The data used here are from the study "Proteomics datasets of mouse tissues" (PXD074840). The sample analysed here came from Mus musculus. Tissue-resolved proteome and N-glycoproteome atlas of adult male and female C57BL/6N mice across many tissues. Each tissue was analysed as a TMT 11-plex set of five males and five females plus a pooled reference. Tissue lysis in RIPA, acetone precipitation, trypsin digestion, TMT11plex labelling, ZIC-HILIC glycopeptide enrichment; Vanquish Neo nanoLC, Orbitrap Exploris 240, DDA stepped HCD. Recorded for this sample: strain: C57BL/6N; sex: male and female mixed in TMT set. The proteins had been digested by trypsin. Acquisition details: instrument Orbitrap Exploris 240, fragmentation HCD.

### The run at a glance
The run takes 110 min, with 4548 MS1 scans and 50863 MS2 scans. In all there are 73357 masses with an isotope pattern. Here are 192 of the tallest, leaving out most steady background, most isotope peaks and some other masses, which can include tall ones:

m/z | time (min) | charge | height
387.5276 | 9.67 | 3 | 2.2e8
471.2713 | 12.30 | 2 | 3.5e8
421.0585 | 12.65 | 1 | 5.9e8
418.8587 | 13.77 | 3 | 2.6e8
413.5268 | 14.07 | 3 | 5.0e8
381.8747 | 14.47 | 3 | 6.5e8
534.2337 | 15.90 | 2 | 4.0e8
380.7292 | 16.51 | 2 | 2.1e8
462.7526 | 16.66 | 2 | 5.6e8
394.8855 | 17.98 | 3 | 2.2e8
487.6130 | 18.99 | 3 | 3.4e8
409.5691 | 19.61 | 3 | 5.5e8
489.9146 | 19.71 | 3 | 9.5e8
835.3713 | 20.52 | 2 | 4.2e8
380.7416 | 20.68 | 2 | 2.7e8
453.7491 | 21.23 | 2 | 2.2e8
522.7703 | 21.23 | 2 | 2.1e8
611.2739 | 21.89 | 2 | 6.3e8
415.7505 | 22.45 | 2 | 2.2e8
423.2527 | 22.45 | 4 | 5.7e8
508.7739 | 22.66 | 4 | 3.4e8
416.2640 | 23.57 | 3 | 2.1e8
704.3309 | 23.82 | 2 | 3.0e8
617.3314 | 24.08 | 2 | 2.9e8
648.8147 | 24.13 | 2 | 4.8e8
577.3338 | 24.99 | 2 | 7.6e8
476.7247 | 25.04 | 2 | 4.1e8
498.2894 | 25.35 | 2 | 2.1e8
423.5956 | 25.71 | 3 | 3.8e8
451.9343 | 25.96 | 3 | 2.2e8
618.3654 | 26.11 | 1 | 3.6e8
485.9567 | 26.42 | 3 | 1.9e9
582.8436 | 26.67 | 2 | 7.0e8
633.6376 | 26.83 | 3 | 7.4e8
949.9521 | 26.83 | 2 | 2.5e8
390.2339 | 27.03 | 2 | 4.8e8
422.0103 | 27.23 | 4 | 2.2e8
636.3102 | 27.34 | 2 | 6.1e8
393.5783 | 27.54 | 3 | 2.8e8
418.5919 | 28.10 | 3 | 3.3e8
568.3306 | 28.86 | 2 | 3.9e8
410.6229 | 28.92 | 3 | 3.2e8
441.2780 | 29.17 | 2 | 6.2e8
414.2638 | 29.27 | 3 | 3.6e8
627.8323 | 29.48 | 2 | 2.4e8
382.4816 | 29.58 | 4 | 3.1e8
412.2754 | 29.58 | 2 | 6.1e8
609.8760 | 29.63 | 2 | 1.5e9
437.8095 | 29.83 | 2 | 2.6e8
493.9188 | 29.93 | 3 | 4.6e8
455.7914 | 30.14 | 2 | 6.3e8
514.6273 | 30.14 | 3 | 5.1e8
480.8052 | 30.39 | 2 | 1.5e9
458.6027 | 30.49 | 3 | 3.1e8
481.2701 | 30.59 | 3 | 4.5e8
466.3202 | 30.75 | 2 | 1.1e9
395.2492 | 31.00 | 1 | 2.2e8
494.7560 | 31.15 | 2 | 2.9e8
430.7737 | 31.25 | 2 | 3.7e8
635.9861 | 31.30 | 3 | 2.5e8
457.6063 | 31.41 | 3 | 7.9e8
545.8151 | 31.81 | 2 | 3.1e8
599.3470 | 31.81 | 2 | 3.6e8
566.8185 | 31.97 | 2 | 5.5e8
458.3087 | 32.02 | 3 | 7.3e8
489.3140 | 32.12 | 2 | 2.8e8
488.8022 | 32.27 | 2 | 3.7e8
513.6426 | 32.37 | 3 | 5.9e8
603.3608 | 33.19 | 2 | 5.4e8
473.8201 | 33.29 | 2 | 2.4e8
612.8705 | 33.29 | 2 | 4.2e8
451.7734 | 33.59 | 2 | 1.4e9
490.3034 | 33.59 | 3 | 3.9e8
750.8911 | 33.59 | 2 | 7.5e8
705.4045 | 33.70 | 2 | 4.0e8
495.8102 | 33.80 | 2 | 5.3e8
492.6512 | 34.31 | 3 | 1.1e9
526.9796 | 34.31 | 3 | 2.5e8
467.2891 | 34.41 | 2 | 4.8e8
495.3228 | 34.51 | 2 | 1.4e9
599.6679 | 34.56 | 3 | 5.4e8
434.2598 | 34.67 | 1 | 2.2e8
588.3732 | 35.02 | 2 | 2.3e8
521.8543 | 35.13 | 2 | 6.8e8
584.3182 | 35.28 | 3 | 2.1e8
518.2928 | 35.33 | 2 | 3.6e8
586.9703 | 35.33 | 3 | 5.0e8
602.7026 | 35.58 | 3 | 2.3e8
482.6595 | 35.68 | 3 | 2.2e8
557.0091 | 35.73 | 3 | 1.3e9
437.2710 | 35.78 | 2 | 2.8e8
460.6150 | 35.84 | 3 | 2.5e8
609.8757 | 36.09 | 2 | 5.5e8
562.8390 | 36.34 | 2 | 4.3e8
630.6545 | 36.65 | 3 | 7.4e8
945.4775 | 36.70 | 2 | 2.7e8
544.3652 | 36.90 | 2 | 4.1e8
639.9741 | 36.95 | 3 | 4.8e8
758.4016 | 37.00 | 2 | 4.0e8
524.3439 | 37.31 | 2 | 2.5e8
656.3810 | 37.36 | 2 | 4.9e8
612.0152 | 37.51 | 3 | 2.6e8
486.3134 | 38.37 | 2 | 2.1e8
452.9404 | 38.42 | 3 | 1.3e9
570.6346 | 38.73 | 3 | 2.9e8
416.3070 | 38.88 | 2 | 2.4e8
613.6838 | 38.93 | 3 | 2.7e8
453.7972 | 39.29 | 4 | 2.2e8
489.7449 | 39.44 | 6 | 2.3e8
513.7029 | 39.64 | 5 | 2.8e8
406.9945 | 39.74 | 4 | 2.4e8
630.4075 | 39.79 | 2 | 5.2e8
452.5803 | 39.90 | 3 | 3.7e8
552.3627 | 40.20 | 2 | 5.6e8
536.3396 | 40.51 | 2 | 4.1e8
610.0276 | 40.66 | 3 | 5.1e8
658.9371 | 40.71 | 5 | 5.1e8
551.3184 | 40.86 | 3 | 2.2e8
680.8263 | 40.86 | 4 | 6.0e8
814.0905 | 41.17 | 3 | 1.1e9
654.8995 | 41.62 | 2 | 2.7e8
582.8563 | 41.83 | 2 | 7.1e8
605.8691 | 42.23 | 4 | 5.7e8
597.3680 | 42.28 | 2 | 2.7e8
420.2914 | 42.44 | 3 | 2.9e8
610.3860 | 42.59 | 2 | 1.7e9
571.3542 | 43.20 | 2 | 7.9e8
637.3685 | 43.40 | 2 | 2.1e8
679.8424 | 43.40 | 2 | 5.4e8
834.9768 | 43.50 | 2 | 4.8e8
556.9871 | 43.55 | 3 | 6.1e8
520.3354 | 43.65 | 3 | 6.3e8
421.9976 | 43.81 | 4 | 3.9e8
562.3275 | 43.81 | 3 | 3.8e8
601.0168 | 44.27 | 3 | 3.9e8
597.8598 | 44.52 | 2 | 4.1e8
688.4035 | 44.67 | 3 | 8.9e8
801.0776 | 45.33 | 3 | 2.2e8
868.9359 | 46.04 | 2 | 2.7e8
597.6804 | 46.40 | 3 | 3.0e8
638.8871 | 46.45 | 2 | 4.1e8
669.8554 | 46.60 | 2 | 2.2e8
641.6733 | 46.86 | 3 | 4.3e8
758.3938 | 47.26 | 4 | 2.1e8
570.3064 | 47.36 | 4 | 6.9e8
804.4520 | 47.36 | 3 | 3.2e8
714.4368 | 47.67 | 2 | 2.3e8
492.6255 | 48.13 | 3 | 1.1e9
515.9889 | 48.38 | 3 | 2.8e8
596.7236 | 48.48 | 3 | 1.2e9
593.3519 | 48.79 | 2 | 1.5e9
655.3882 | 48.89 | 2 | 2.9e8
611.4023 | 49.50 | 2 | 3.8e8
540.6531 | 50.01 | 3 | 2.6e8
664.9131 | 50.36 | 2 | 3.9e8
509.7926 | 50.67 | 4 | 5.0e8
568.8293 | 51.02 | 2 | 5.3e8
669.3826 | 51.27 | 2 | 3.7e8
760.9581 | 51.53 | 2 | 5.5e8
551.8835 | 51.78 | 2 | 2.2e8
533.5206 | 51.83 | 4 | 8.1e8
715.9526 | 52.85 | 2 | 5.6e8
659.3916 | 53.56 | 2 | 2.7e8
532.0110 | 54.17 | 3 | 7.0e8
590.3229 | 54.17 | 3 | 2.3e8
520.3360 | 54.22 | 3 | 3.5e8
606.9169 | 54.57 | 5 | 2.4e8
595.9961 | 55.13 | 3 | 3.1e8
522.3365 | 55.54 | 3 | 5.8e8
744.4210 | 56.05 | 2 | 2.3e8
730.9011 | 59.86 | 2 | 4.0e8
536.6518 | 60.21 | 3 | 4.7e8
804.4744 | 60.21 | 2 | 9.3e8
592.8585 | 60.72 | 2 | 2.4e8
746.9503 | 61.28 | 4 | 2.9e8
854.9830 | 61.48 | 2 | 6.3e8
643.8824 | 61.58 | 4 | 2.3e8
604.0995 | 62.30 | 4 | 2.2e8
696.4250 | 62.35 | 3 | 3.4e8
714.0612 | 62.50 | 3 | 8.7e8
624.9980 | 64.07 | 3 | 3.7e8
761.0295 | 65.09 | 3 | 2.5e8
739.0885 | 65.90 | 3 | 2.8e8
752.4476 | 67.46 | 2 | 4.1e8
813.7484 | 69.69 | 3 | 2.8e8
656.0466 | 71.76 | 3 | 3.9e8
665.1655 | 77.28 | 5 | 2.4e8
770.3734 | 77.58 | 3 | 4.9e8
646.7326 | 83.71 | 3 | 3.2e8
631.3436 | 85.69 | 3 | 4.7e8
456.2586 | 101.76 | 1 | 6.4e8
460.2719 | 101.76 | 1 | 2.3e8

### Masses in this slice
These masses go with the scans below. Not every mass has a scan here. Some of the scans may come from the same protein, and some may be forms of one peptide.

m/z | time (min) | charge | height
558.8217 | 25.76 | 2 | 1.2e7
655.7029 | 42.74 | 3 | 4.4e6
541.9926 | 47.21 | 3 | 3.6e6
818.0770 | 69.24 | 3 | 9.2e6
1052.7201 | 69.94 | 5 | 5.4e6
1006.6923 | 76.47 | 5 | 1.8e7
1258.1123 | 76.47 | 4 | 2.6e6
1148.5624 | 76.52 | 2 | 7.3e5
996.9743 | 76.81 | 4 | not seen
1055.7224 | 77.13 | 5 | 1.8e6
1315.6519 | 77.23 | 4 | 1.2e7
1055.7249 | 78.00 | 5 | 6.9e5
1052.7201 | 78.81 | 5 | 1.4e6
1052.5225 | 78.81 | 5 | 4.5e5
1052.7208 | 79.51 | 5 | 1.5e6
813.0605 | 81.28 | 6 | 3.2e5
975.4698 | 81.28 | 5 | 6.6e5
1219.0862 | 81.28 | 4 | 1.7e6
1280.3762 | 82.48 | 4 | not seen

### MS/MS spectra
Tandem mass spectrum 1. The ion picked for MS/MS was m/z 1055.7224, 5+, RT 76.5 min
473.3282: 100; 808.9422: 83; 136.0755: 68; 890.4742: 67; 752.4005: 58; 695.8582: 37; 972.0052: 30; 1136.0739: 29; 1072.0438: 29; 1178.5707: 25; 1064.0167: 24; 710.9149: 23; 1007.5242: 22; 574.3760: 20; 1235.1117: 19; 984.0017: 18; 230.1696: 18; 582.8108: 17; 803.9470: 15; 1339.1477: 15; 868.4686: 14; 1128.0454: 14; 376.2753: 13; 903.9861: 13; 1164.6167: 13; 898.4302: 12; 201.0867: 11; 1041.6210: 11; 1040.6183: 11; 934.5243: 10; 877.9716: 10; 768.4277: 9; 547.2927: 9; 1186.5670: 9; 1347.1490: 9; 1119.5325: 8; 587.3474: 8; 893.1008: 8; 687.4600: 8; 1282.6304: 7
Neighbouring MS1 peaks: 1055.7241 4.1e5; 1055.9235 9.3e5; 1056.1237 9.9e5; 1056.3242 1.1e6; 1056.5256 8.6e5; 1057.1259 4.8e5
Peptide matches: unassigned

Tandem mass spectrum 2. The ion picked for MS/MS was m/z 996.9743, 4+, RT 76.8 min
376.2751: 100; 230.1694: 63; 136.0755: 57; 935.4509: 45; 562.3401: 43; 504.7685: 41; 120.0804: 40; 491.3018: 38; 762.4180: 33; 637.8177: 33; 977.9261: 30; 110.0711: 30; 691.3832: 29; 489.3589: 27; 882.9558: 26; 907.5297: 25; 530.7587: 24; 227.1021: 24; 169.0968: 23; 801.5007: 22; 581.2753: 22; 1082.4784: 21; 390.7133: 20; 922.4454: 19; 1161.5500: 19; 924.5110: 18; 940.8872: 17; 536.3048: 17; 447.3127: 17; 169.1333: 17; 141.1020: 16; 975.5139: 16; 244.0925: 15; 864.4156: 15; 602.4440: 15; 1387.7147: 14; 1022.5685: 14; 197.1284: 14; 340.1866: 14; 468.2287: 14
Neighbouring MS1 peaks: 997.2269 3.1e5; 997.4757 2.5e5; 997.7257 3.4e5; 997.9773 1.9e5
Peptide matches:
- RHPYFYAPELLYYAEQYNEILTQC[Carbamidomethyl]C[Carbamidomethyl]AEADK[TMT6plex] (90%)
From: Albumin (Alb, P07724)
Peak identities: y1+ (376.2751); y2+ (491.3018); y3+ (562.3401); y4+ (691.3832); y5+ (762.4180); y6+ (922.4454); y7+ (1082.4784); b6+ (864.4156); b7+ (935.4509); b7++ (468.2287); b9+ (1161.5500); b9++ (581.2753); b10++ (637.8177); b11+ (1387.7147); internal-AP-CO (141.1020); internal-AP (169.0968); internal-PE (227.1021); internal-NE (244.0925); internal-PEL (340.1866); imm H (110.0711); imm F (120.0804); imm Y (136.0755); tag ion (230.1694)

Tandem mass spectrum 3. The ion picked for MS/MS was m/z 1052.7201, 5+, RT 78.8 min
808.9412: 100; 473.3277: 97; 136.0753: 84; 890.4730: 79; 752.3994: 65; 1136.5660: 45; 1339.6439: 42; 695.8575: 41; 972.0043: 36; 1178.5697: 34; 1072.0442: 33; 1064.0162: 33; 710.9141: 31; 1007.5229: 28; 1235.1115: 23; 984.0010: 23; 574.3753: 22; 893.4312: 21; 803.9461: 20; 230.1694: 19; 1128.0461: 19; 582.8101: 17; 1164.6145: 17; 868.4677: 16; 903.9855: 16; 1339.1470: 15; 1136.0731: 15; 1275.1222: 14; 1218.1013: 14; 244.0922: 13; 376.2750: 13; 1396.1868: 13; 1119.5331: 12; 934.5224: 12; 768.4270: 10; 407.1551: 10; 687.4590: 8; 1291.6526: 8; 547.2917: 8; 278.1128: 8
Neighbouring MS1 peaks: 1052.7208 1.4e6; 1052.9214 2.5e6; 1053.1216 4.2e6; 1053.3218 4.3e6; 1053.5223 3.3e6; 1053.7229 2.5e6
Peptide matches:
- [TMT6plex]-RHPYFYAPELLYYAEQ[Deamidated]YNEILTQC[Carbamidomethyl]C[Carbamidomethyl]AEADK[TMT6plex]ESC[Carbamidomethyl]LTPK[TMT6plex] (75%)
- [TMT6plex]-RHPYFYAPELLYYAEQYN[Deamidated]EILTQC[Carbamidomethyl]C[Carbamidomethyl]AEADK[TMT6plex]ESC[Carbamidomethyl]LTPK[TMT6plex] (20%)
From: Albumin (Alb, P07724)
Peak identities for the leading candidate: y1+ (376.2750); y2+ (473.3277); y3+ (574.3753); y4+ (687.4590); y6+ (934.5224); y8++ (710.9141); y9++ (768.4270); y10++ (803.9461); y11++ (868.4677); y12++ (903.9855); y13++ (984.0010); y14++ (1064.0162); y15++ (1128.0461); y16++ (1178.5697); y17++ (1235.1115); y18++ (1291.6526); b6++ (547.2917); b7+ (1164.6145); b7++ (582.8101); b9++ (695.8575); b10++ (752.3994); b11++ (808.9412); b12++ (890.4730); b13++ (972.0043); b14++ (1007.5229); b15++ (1072.0442); b16++ (1136.5660); b17++ (1218.1013); b18++ (1275.1222); b19++ (1339.6439); b19+++ (893.4312); b20++ (1396.1868); y15-NH3++ (1119.5331); internal-NE (244.0922); internal-YN (278.1128); internal-Q[Deamidated]YN (407.1551); imm Y (136.0753); tag ion (230.1694)

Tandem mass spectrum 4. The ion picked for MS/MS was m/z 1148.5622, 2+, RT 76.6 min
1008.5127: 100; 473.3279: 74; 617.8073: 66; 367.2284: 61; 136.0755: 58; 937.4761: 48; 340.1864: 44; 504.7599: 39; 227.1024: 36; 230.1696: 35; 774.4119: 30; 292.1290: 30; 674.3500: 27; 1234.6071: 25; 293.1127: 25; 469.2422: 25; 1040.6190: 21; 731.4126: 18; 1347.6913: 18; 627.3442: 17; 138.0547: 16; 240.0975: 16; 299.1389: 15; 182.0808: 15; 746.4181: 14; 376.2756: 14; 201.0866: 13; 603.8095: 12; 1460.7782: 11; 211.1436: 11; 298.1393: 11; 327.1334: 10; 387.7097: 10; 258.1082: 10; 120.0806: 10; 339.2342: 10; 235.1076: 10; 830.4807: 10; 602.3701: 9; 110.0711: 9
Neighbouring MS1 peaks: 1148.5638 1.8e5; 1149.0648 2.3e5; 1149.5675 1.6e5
Peptide matches:
- [TMT6plex]-HPYFYAPELLYYAEQY (99%)
From: Albumin (Alb, P07724)
Peak identities: y1+ (182.0808); b1+ (367.2284); b3+ (627.3442); b4+ (774.4119); b5+ (937.4761); b6+ (1008.5127); b8+ (1234.6071); b8++ (617.8073); b9+ (1347.6913); b9++ (674.3500); b10+ (1460.7782); y2-H2O+ (292.1290); y2-NH3+ (293.1127); a1+ (339.2342); a4+ (746.4181); internal-AE (201.0866); internal-PE (227.1024); internal-YA (235.1076); internal-EQ-H2O (240.0975); internal-EQ (258.1082); internal-APE (298.1393); internal-YY-CO (299.1389); internal-YY (327.1334); internal-PEL (340.1864); imm H (110.0711); imm F (120.0806); imm Y (136.0755); tag ion (230.1696)

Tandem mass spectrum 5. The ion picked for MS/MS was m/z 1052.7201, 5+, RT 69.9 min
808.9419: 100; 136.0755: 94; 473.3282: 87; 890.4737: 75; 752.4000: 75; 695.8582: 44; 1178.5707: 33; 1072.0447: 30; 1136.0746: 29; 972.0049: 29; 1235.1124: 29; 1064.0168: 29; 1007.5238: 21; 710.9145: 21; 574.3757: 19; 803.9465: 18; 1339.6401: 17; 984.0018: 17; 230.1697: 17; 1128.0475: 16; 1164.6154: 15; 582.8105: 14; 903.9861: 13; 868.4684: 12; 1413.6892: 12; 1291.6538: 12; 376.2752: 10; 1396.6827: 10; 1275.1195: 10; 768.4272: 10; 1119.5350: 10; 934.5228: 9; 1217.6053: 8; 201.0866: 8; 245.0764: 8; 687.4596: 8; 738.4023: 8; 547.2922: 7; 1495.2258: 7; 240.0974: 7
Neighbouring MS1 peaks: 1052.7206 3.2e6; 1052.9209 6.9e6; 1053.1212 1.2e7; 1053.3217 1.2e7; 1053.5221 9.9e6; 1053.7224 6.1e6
Peptide matches:
- [TMT6plex]-RHPYFYAPELLYYAEQYN[Deamidated]EILTQC[Carbamidomethyl]C[Carbamidomethyl]AEADK[TMT6plex]ESC[Carbamidomethyl]LTPK[TMT6plex] (98%)
From: Albumin (Alb, P07724)
Peak identities: y1+ (376.2752); y2+ (473.3282); y3+ (574.3757); y4+ (687.4596); y6+ (934.5228); y8++ (710.9145); y9++ (768.4272); y10++ (803.9465); y11++ (868.4684); y12++ (903.9861); y13++ (984.0018); y14++ (1064.0168); y15++ (1128.0475); y16++ (1178.5707); y17++ (1235.1124); y18++ (1291.6538); y20++ (1413.6892); y21++ (1495.2258); b6++ (547.2922); b7+ (1164.6154); b7++ (582.8105); b9++ (695.8582); b10++ (752.4000); b11++ (808.9419); b12++ (890.4737); b13++ (972.0049); b14++ (1007.5238); b15++ (1072.0447); b16++ (1136.0746); b17++ (1217.6053); b18++ (1275.1195); b19++ (1339.6401); y15-NH3++ (1119.5350); internal-AE (201.0866); internal-N[Deamidated]E (245.0764); imm Y (136.0755); tag ion (230.1697)

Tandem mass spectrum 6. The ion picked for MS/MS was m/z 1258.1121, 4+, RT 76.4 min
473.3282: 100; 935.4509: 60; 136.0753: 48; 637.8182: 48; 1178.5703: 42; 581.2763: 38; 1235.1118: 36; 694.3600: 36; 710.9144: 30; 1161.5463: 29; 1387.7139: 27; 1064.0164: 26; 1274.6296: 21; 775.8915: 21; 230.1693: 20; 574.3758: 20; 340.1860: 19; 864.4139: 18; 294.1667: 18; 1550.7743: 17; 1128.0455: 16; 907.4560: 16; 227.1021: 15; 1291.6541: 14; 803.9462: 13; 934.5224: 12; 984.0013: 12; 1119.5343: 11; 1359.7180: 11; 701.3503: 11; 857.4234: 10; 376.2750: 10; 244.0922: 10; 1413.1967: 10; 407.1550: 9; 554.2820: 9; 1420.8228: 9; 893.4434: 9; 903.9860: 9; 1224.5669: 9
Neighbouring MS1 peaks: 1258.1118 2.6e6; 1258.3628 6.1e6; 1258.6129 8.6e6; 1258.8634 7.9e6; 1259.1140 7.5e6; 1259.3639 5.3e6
Against scan 5, this peptide measures about 230.14 Da lighter. The peaks in common include scan 5's y10++, y12++, y13++, y14++, y15++, y16++, y17++ and y18++. Shifted by that mass, divided by the ion's charge: scan 5's b19++ to 1224.5669.
Peptide matches:
- RHPYFYAPELLYYAEQYNEILTQC[Carbamidomethyl]C[Carbamidomethyl]AEADK[TMT6plex]ESC[Carbamidomethyl]LTPK[TMT6plex] (99%)
From: Albumin (Alb, P07724)
Peak identities: y1+ (376.2750); y2+ (473.3282); y3+ (574.3758); y6+ (934.5224); y8+ (1420.8228); y8++ (710.9144); y10++ (803.9462); y12++ (903.9860); y13++ (984.0013); y14++ (1064.0164); y15++ (1128.0455); y16++ (1178.5703); y17++ (1235.1118); y18++ (1291.6541); y20++ (1413.1967); b2+ (294.1667); b4+ (554.2820); b5+ (701.3503); b6+ (864.4139); b7+ (935.4509); b9+ (1161.5463); b9++ (581.2763); b10+ (1274.6296); b10++ (637.8182); b11+ (1387.7139); b11++ (694.3600); b12+ (1550.7743); b12++ (775.8915); b13++ (857.4234); b19++ (1224.5669); y15-NH3++ (1119.5343); a7+ (907.4560); a11+ (1359.7180); internal-PE (227.1021); internal-NE (244.0922); internal-PEL (340.1860); internal-YNE (407.1550); imm Y (136.0753); tag ion (230.1693)

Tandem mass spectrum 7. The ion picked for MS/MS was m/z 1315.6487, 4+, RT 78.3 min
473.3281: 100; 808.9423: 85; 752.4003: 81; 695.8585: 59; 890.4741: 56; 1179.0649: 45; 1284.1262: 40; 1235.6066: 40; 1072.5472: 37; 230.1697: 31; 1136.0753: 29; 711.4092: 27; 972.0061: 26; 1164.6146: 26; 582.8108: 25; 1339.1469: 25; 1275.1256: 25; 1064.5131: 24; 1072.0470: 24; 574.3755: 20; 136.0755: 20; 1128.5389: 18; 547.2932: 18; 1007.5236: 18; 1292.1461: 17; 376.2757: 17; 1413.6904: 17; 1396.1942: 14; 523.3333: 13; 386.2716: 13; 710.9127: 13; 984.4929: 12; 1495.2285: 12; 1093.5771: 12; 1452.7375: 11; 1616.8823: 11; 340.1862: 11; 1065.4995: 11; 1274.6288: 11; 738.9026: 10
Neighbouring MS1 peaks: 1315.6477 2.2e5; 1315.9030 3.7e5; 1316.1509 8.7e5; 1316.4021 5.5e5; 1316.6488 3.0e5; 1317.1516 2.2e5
Peptide matches:
- [TMT6plex]-RHPYFYAPELLYYAEQYNEILTQ[Deamidated]C[Carbamidomethyl]C[Carbamidomethyl]AEADK[TMT6plex]ESC[Carbamidomethyl]LTPK[TMT6plex] (35%)
- [TMT6plex]-RHPYFYAPELLYYAEQYN[Deamidated]EILTQC[Carbamidomethyl]C[Carbamidomethyl]AEADK[TMT6plex]ESC[Carbamidomethyl]LTPK[TMT6plex] (20%)
From: Albumin (Alb, P07724), if the peptide is right
Peak identities for the leading candidate: y1+ (376.2757); y2+ (473.3281); y3+ (574.3755); y8++ (710.9127); y15++ (1128.5389); y16++ (1179.0649); y17++ (1235.6066); y18++ (1292.1461); y20++ (1413.6904); y21++ (1495.2285); b1+ (386.2716); b2+ (523.3333); b6+ (1093.5771); b6++ (547.2932); b7+ (1164.6146); b7++ (582.8108); b9++ (695.8585); b10++ (752.4003); b11+ (1616.8823); b11++ (808.9423); b12++ (890.4741); b13++ (972.0061); b14++ (1007.5236); b15++ (1072.0470); b16++ (1136.0753); b18++ (1274.6288); b19++ (1339.1469); internal-PEL (340.1862); imm Y (136.0755); tag ion (230.1697); b15++ isotope (1072.5472); b18++ isotope (1275.1256)

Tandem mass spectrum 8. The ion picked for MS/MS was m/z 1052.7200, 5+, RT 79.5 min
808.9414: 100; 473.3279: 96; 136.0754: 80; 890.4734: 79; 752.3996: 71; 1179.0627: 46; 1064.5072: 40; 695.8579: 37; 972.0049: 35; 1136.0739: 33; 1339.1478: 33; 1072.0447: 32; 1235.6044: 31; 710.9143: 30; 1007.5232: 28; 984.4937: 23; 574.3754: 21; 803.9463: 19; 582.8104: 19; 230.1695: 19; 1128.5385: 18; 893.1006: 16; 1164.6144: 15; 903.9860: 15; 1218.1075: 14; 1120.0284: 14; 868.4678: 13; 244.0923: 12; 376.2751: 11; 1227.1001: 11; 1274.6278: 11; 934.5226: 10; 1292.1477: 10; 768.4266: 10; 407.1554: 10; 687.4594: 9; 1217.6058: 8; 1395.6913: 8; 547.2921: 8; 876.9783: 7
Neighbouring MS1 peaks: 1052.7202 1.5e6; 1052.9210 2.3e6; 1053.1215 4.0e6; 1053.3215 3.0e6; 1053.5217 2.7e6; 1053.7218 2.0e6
The same precursor as scan 5, but 10 min later. A modification may sit on another residue here, which would move the fragments between the two sites. The peaks in common include that scan's y3+, y4+, y6+, y8++, y9++, y10++, y11++ and y12++.
Peptide matches:
- [TMT6plex]-RHPYFYAPELLYYAEQYNEILTQ[Deamidated]C[Carbamidomethyl]C[Carbamidomethyl]AEADK[TMT6plex]ESC[Carbamidomethyl]LTPK[TMT6plex] (90%)
From: Albumin (Alb, P07724)
Peak identities: y1+ (376.2751); y2+ (473.3279); y3+ (574.3754); y4+ (687.4594); y6+ (934.5226); y8++ (710.9143); y9++ (768.4266); y10++ (803.9463); y11++ (868.4678); y12++ (903.9860); y15++ (1128.5385); y16++ (1179.0627); y17++ (1235.6044); y18++ (1292.1477); b6++ (547.2921); b7+ (1164.6144); b7++ (582.8104); b9++ (695.8579); b10++ (752.3996); b11++ (808.9414); b12++ (890.4734); b13++ (972.0049); b14++ (1007.5232); b15++ (1072.0447); b16++ (1136.0739); b17++ (1217.6058); b18++ (1274.6278); b19++ (1339.1478); b19+++ (893.1006); b20++ (1395.6913); y15-NH3++ (1120.0284); y17-NH3++ (1227.1001); internal-NE (244.0923); internal-YNE (407.1554); imm Y (136.0754); tag ion (230.1695); b17++ isotope (1218.1075)

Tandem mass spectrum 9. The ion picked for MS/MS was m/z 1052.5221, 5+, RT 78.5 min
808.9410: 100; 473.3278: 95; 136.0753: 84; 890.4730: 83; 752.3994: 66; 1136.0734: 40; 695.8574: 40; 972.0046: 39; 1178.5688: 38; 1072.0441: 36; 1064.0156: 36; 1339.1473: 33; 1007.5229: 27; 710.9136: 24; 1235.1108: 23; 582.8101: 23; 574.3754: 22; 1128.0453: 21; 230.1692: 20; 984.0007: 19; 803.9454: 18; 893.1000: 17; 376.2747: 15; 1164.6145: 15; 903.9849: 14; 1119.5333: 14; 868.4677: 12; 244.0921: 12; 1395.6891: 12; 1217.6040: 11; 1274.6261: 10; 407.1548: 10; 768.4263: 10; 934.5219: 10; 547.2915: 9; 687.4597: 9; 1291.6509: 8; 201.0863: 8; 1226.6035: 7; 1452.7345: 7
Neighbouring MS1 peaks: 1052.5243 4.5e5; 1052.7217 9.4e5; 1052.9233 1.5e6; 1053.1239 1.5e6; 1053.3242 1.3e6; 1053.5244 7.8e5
Compared with scan 6, the neutral mass is about 229.15 Da heavier. Shared peaks include scan 6's y10++, y12++, y13++, y14++, y15++, y16++, y17++ and y18++. Moved by the same mass, divided by the ion's charge: that scan's b7+ to 1164.6145, b9++ to 695.8574, b10++ to 752.3994, b11++ to 808.9410, b12++ to 890.4730.
Peptide matches:
- [TMT6plex]-RHPYFYAPELLYYAEQYNEILTQC[Carbamidomethyl]C[Carbamidomethyl]AEADK[TMT6plex]ESC[Carbamidomethyl]LTPK[TMT6plex] (99%)
From: Albumin (Alb, P07724)
Peak identities: y1+ (376.2747); y2+ (473.3278); y3+ (574.3754); y4+ (687.4597); y6+ (934.5219); y8++ (710.9136); y9++ (768.4263); y10++ (803.9454); y11++ (868.4677); y12++ (903.9849); y13++ (984.0007); y14++ (1064.0156); y15++ (1128.0453); y16++ (1178.5688); y17++ (1235.1108); y18++ (1291.6509); b6++ (547.2915); b7+ (1164.6145); b7++ (582.8101); b9++ (695.8574); b10++ (752.3994); b11++ (808.9410); b12++ (890.4730); b13++ (972.0046); b14++ (1007.5229); b15++ (1072.0441); b16++ (1136.0734); b17++ (1217.6040); b18++ (1274.6261); b19++ (1339.1473); b19+++ (893.1000); b20++ (1395.6891); y15-NH3++ (1119.5333); y17-NH3++ (1226.6035); internal-AE (201.0863); internal-NE (244.0921); internal-YNE (407.1548); imm Y (136.0753); tag ion (230.1692)

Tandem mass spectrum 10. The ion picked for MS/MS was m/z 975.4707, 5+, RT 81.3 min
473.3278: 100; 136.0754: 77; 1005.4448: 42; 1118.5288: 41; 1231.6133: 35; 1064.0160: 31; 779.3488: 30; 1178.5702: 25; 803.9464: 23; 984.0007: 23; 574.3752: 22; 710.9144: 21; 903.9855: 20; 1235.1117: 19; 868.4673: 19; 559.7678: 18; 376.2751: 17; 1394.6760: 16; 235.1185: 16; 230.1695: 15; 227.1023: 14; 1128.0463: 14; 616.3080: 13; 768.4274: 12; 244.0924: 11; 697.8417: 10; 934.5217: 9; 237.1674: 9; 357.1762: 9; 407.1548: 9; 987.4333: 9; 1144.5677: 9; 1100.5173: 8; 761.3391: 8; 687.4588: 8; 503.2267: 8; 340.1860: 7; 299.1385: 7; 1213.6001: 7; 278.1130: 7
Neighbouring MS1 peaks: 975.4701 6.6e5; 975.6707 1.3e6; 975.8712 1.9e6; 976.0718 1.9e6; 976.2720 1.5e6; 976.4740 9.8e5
Compared with scan 6, the neutral mass is about 156.10 Da lighter. The peaks in common include scan 6's y8++, y10++, y12++, y13++, y14++, y15++, y16++ and y17++. Shifted by that mass, divided by the ion's charge: scan 6's b7+ to 779.3488 (b6+ here), b9+ to 1005.4448 (b8+ here), b9++ to 503.2267 (b8++ here), b10+ to 1118.5288 (b9+ here), b10++ to 559.7678 (b9++ here).
Peptide matches:
- HPYFYAPELLYYAEQYNEILTQC[Carbamidomethyl]C[Carbamidomethyl]AEADK[TMT6plex]ESC[Carbamidomethyl]LTPK[TMT6plex] (99%)
From: Albumin (Alb, P07724)
Peak identities: y1+ (376.2751); y2+ (473.3278); y2++ (237.1674); y3+ (574.3752); y4+ (687.4588); y6+ (934.5217); y8++ (710.9144); y9++ (768.4274); y10++ (803.9464); y11++ (868.4673); y12++ (903.9855); y13++ (984.0007); y14++ (1064.0160); y15++ (1128.0463); y16++ (1178.5702); y17++ (1235.1117); b2+ (235.1185); b6+ (779.3488); b8+ (1005.4448); b8++ (503.2267); b9+ (1118.5288); b9++ (559.7678); b10+ (1231.6133); b10++ (616.3080); b11+ (1394.6760); b11++ (697.8417); b6-H2O+ (761.3391); b8-H2O+ (987.4333); b9-H2O+ (1100.5173); b10-H2O+ (1213.6001); internal-PE (227.1023); internal-NE (244.0924); internal-YN (278.1130); internal-PEL (340.1860); internal-NEI (357.1762); internal-YNE (407.1548); imm Y (136.0754); tag ion (230.1695)

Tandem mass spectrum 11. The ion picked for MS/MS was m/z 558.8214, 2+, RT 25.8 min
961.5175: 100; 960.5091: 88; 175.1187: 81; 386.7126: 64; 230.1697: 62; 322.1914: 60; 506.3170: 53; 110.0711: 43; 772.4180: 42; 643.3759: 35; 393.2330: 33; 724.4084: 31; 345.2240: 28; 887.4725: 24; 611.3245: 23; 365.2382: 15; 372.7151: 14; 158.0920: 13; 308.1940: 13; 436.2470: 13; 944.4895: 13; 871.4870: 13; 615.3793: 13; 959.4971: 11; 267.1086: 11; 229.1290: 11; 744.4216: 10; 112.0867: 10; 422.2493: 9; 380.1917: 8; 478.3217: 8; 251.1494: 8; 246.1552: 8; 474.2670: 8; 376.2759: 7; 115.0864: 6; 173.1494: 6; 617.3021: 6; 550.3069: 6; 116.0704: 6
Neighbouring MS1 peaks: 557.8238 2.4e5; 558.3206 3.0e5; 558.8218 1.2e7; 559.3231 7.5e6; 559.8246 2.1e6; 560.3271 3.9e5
Peptide matches:
- [TMT6plex]-YLHEVAR (99%)
From: Albumin (Alb, P07724) (or a close relative)
Peak identities: y1+ (175.1187); y2+ (246.1552); y3+ (345.2240); y4+ (474.2670); y5+ (611.3245); y6+ (724.4084); b1+ (393.2330); b2+ (506.3170); b3+ (643.3759); b4+ (772.4180); b4++ (386.7126); b5+ (871.4870); b5++ (436.2470); y1-NH3+ (158.0920); y2-NH3+ (229.1290); a1+ (365.2382); a2+ (478.3217); a3+ (615.3793); a4+ (744.4216); precursor-NH3++ (550.3069); internal-LH (251.1494); internal-HE (267.1086); internal-LHE (380.1917); imm H (110.0711); imm R-NH3 (112.0867); tag ion (230.1697)

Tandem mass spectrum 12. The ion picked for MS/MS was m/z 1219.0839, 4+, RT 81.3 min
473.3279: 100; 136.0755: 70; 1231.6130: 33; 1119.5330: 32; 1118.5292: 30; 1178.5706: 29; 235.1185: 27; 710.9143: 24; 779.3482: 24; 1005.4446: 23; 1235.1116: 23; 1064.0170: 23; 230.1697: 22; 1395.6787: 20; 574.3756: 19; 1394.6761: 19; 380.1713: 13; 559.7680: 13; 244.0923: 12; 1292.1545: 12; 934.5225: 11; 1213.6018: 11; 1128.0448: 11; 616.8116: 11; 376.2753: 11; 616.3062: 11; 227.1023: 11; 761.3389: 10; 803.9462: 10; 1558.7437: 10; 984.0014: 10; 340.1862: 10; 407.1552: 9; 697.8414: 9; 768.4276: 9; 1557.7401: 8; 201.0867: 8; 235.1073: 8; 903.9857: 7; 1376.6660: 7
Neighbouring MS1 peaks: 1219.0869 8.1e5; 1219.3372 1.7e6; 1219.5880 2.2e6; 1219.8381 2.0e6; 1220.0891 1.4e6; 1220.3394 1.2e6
Same neutral mass as scan 10, in a different charge state and at about the same time. Shared peaks include scan 10's y9++, y10++, y12++, y13++, y14++, y15++, y16++ and y17++.
Peptide matches:
- HPYFYAPELLYYAEQYNEILTQC[Carbamidomethyl]C[Carbamidomethyl]AEADK[TMT6plex]ESC[Carbamidomethyl]LTPK[TMT6plex] (99%)
From: Albumin (Alb, P07724)
Peak identities: y1+ (376.2753); y2+ (473.3279); y3+ (574.3756); y6+ (934.5225); y8++ (710.9143); y9++ (768.4276); y10++ (803.9462); y12++ (903.9857); y13++ (984.0014); y14++ (1064.0170); y15++ (1128.0448); y16++ (1178.5706); y17++ (1235.1116); y22++ (1558.7437); b2+ (235.1185); b6+ (779.3482); b8+ (1005.4446); b9+ (1118.5292); b9++ (559.7680); b10+ (1231.6130); b10++ (616.3062); b11+ (1394.6761); b11++ (697.8414); b12+ (1557.7401); y15-NH3++ (1119.5330); b3-H2O+ (380.1713); b6-H2O+ (761.3389); b10-H2O+ (1213.6018); b11-H2O+ (1376.6660); internal-AE (201.0867); internal-PE (227.1023); internal-YA (235.1073); internal-NE (244.0923); internal-PEL (340.1862); internal-YNE (407.1552); imm Y (136.0755); tag ion (230.1697); b10++ isotope (616.8116); b11+ isotope (1395.6787)

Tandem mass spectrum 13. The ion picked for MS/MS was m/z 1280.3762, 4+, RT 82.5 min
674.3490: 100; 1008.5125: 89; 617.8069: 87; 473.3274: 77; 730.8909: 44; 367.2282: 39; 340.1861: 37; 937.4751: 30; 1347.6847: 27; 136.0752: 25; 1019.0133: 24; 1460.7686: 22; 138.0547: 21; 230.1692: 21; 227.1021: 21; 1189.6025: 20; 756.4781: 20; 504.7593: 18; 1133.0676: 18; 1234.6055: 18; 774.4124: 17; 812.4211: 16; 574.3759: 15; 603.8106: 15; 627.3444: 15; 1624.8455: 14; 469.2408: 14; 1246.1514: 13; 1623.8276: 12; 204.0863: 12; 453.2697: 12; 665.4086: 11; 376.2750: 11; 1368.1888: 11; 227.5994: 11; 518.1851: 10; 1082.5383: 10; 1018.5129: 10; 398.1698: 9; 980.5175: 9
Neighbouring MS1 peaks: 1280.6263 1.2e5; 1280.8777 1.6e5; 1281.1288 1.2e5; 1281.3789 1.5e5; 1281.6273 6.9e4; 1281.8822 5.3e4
Peptide matches: not identified

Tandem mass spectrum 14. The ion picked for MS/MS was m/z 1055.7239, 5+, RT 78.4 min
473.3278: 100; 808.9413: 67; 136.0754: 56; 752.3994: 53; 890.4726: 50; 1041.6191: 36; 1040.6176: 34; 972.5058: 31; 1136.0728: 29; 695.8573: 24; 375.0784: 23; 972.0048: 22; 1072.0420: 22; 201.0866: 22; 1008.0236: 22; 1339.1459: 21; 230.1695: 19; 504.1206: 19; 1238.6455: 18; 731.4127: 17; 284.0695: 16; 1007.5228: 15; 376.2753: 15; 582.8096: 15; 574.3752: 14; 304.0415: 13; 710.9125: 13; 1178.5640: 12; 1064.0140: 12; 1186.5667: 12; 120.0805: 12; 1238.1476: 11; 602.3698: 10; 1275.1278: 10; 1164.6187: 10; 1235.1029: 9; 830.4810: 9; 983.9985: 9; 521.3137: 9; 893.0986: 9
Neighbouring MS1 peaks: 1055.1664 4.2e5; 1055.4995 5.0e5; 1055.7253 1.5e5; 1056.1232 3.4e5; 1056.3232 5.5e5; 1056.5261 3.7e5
Peptide matches: no reliable match

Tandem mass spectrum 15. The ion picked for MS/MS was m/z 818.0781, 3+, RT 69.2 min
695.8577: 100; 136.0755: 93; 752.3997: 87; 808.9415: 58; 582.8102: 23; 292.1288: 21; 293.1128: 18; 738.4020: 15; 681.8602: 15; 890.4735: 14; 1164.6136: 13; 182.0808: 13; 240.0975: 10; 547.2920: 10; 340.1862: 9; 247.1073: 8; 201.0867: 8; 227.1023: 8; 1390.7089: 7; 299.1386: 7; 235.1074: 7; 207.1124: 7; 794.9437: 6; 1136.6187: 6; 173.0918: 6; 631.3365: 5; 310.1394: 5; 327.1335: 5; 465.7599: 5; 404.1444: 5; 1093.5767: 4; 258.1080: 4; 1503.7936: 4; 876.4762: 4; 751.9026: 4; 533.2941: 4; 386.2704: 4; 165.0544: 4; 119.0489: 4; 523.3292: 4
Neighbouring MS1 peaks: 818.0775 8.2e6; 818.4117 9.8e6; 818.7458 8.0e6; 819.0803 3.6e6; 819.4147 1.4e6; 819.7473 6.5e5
Against scan 4, this peptide measures about 156.10 Da heavier. The peaks in common include that scan's y1+. Shifted by that mass, divided by the ion's charge: that scan's b1+ to 523.3292 (b2+ here), b5+ to 1093.5767 (b6+ here), b6+ to 1164.6136 (b7+ here), b8+ to 1390.7089 (b9+ here), b8++ to 695.8577 (b9++ here).
Peptide matches:
- [TMT6plex]-RHPYFYAPELLYYAEQY (99%)
From: Albumin (Alb, P07724)
Peak identities: y1+ (182.0808); y2+ (310.1394); b1+ (386.2704); b2+ (523.3292); b5++ (465.7599); b6+ (1093.5767); b6++ (547.2920); b7+ (1164.6136); b7++ (582.8102); b8++ (631.3365); b9+ (1390.7089); b9++ (695.8577); b10+ (1503.7936); b10++ (752.3997); b11++ (808.9415); b12++ (890.4735); y2-H2O+ (292.1288); y2-NH3+ (293.1128); a7+ (1136.6187); internal-AE-CO (173.0918); internal-AE (201.0867); internal-YA-CO (207.1124); internal-PE (227.1023); internal-YA (235.1074); internal-EQ-H2O (240.0975); internal-EQ (258.1080); internal-YY-CO (299.1386); internal-YY (327.1335); internal-PEL (340.1862); imm Y (136.0755)

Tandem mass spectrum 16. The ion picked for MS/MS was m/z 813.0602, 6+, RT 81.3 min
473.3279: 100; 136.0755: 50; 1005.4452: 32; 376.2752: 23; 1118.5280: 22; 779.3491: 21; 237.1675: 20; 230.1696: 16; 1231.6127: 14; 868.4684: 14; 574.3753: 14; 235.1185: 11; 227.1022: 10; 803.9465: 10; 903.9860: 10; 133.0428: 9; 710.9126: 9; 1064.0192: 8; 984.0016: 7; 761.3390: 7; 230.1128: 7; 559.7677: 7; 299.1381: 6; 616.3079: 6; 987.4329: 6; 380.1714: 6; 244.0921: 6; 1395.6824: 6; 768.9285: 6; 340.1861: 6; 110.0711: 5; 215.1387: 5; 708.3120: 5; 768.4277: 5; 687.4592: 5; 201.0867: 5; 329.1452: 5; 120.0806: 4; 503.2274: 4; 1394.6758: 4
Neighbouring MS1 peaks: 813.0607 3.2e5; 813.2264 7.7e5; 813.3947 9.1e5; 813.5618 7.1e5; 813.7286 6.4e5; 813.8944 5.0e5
Same neutral mass as scan 10, in a different charge state and at about the same time. Recurring here: that scan's y4+, y8++, y9++, y10++, y11++, y12++, y13++ and y14++.
Peptide matches:
- HPYFYAPELLYYAEQYNEILTQC[Carbamidomethyl]C[Carbamidomethyl]AEADK[TMT6plex]ESC[Carbamidomethyl]LTPK[TMT6plex] (99%)
From: Albumin (Alb, P07724)
Peak identities: y1+ (376.2752); y2+ (473.3279); y2++ (237.1675); y3+ (574.3753); y4+ (687.4592); y8++ (710.9126); y9++ (768.4277); y10++ (803.9465); y11++ (868.4684); y12++ (903.9860); y13++ (984.0016); y14++ (1064.0192); b2+ (235.1185); b5+ (708.3120); b6+ (779.3491); b8+ (1005.4452); b8++ (503.2274); b9+ (1118.5280); b9++ (559.7677); b10+ (1231.6127); b10++ (616.3079); b11+ (1394.6758); b3-H2O+ (380.1714); b6-H2O+ (761.3390); b8-H2O+ (987.4329); internal-AE (201.0867); internal-LT (215.1387); internal-PE (227.1022); internal-TQ (230.1128); internal-NE (244.0921); internal-AEQ (329.1452); internal-PEL (340.1861); imm H (110.0711); imm F (120.0806); imm C(cam) (133.0428); imm Y (136.0755); tag ion (230.1696); y9++ isotope (768.9285); b11+ isotope (1395.6824)

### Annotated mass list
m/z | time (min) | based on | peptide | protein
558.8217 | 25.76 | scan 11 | [TMT6plex]-YLHEVAR | Alb (or a close relative)
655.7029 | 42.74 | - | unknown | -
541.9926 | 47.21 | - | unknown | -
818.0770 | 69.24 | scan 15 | [TMT6plex]-RHPYFYAPELLYYAEQY | Alb
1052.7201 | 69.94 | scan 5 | [TMT6plex]-RHPYFYAPELLYYAEQYN[Deamidated]EILTQC[Carbamidomethyl]C[Carbamidomethyl]AEADK[TMT6plex]ESC[Carbamidomethyl]LTPK[TMT6plex] | Alb
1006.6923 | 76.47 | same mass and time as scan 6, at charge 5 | RHPYFYAPELLYYAEQYNEILTQC[Carbamidomethyl]C[Carbamidomethyl]AEADK[TMT6plex]ESC[Carbamidomethyl]LTPK[TMT6plex] | Alb
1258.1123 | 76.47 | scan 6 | RHPYFYAPELLYYAEQYNEILTQC[Carbamidomethyl]C[Carbamidomethyl]AEADK[TMT6plex]ESC[Carbamidomethyl]LTPK[TMT6plex] | Alb
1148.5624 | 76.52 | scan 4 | [TMT6plex]-HPYFYAPELLYYAEQY | Alb
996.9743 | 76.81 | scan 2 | RHPYFYAPELLYYAEQYNEILTQC[Carbamidomethyl]C[Carbamidomethyl]AEADK[TMT6plex] | Alb
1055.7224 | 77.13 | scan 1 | unknown | -
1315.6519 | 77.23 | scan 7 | [TMT6plex]-RHPYFYAPELLYYAEQYNEILTQ[Deamidated]C[Carbamidomethyl]C[Carbamidomethyl]AEADK[TMT6plex]ESC[Carbamidomethyl]LTPK[TMT6plex] (only a guess) | Alb, if the peptide is right
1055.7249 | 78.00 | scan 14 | unknown | -
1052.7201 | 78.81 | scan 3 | [TMT6plex]-RHPYFYAPELLYYAEQ[Deamidated]YNEILTQC[Carbamidomethyl]C[Carbamidomethyl]AEADK[TMT6plex]ESC[Carbamidomethyl]LTPK[TMT6plex] (site uncertain) | Alb
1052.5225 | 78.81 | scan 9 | [TMT6plex]-RHPYFYAPELLYYAEQYNEILTQC[Carbamidomethyl]C[Carbamidomethyl]AEADK[TMT6plex]ESC[Carbamidomethyl]LTPK[TMT6plex] | Alb
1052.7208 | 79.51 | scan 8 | [TMT6plex]-RHPYFYAPELLYYAEQYNEILTQ[Deamidated]C[Carbamidomethyl]C[Carbamidomethyl]AEADK[TMT6plex]ESC[Carbamidomethyl]LTPK[TMT6plex] | Alb
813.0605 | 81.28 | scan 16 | HPYFYAPELLYYAEQYNEILTQC[Carbamidomethyl]C[Carbamidomethyl]AEADK[TMT6plex]ESC[Carbamidomethyl]LTPK[TMT6plex] | Alb
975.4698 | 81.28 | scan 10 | HPYFYAPELLYYAEQYNEILTQC[Carbamidomethyl]C[Carbamidomethyl]AEADK[TMT6plex]ESC[Carbamidomethyl]LTPK[TMT6plex] | Alb
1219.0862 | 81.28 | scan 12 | HPYFYAPELLYYAEQYNEILTQC[Carbamidomethyl]C[Carbamidomethyl]AEADK[TMT6plex]ESC[Carbamidomethyl]LTPK[TMT6plex] | Alb
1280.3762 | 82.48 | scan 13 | unknown | -

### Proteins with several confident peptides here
- Scans 2, 3, 4, 5, 6, 8, 9, 10, 11, 12, 15 and 16: 6 peptides of Albumin (Alb, P07724). These scans cover residues 162-205 of its 608 residues. 1 of the peptides could also come from a close relative. Scan 7 may belong here too.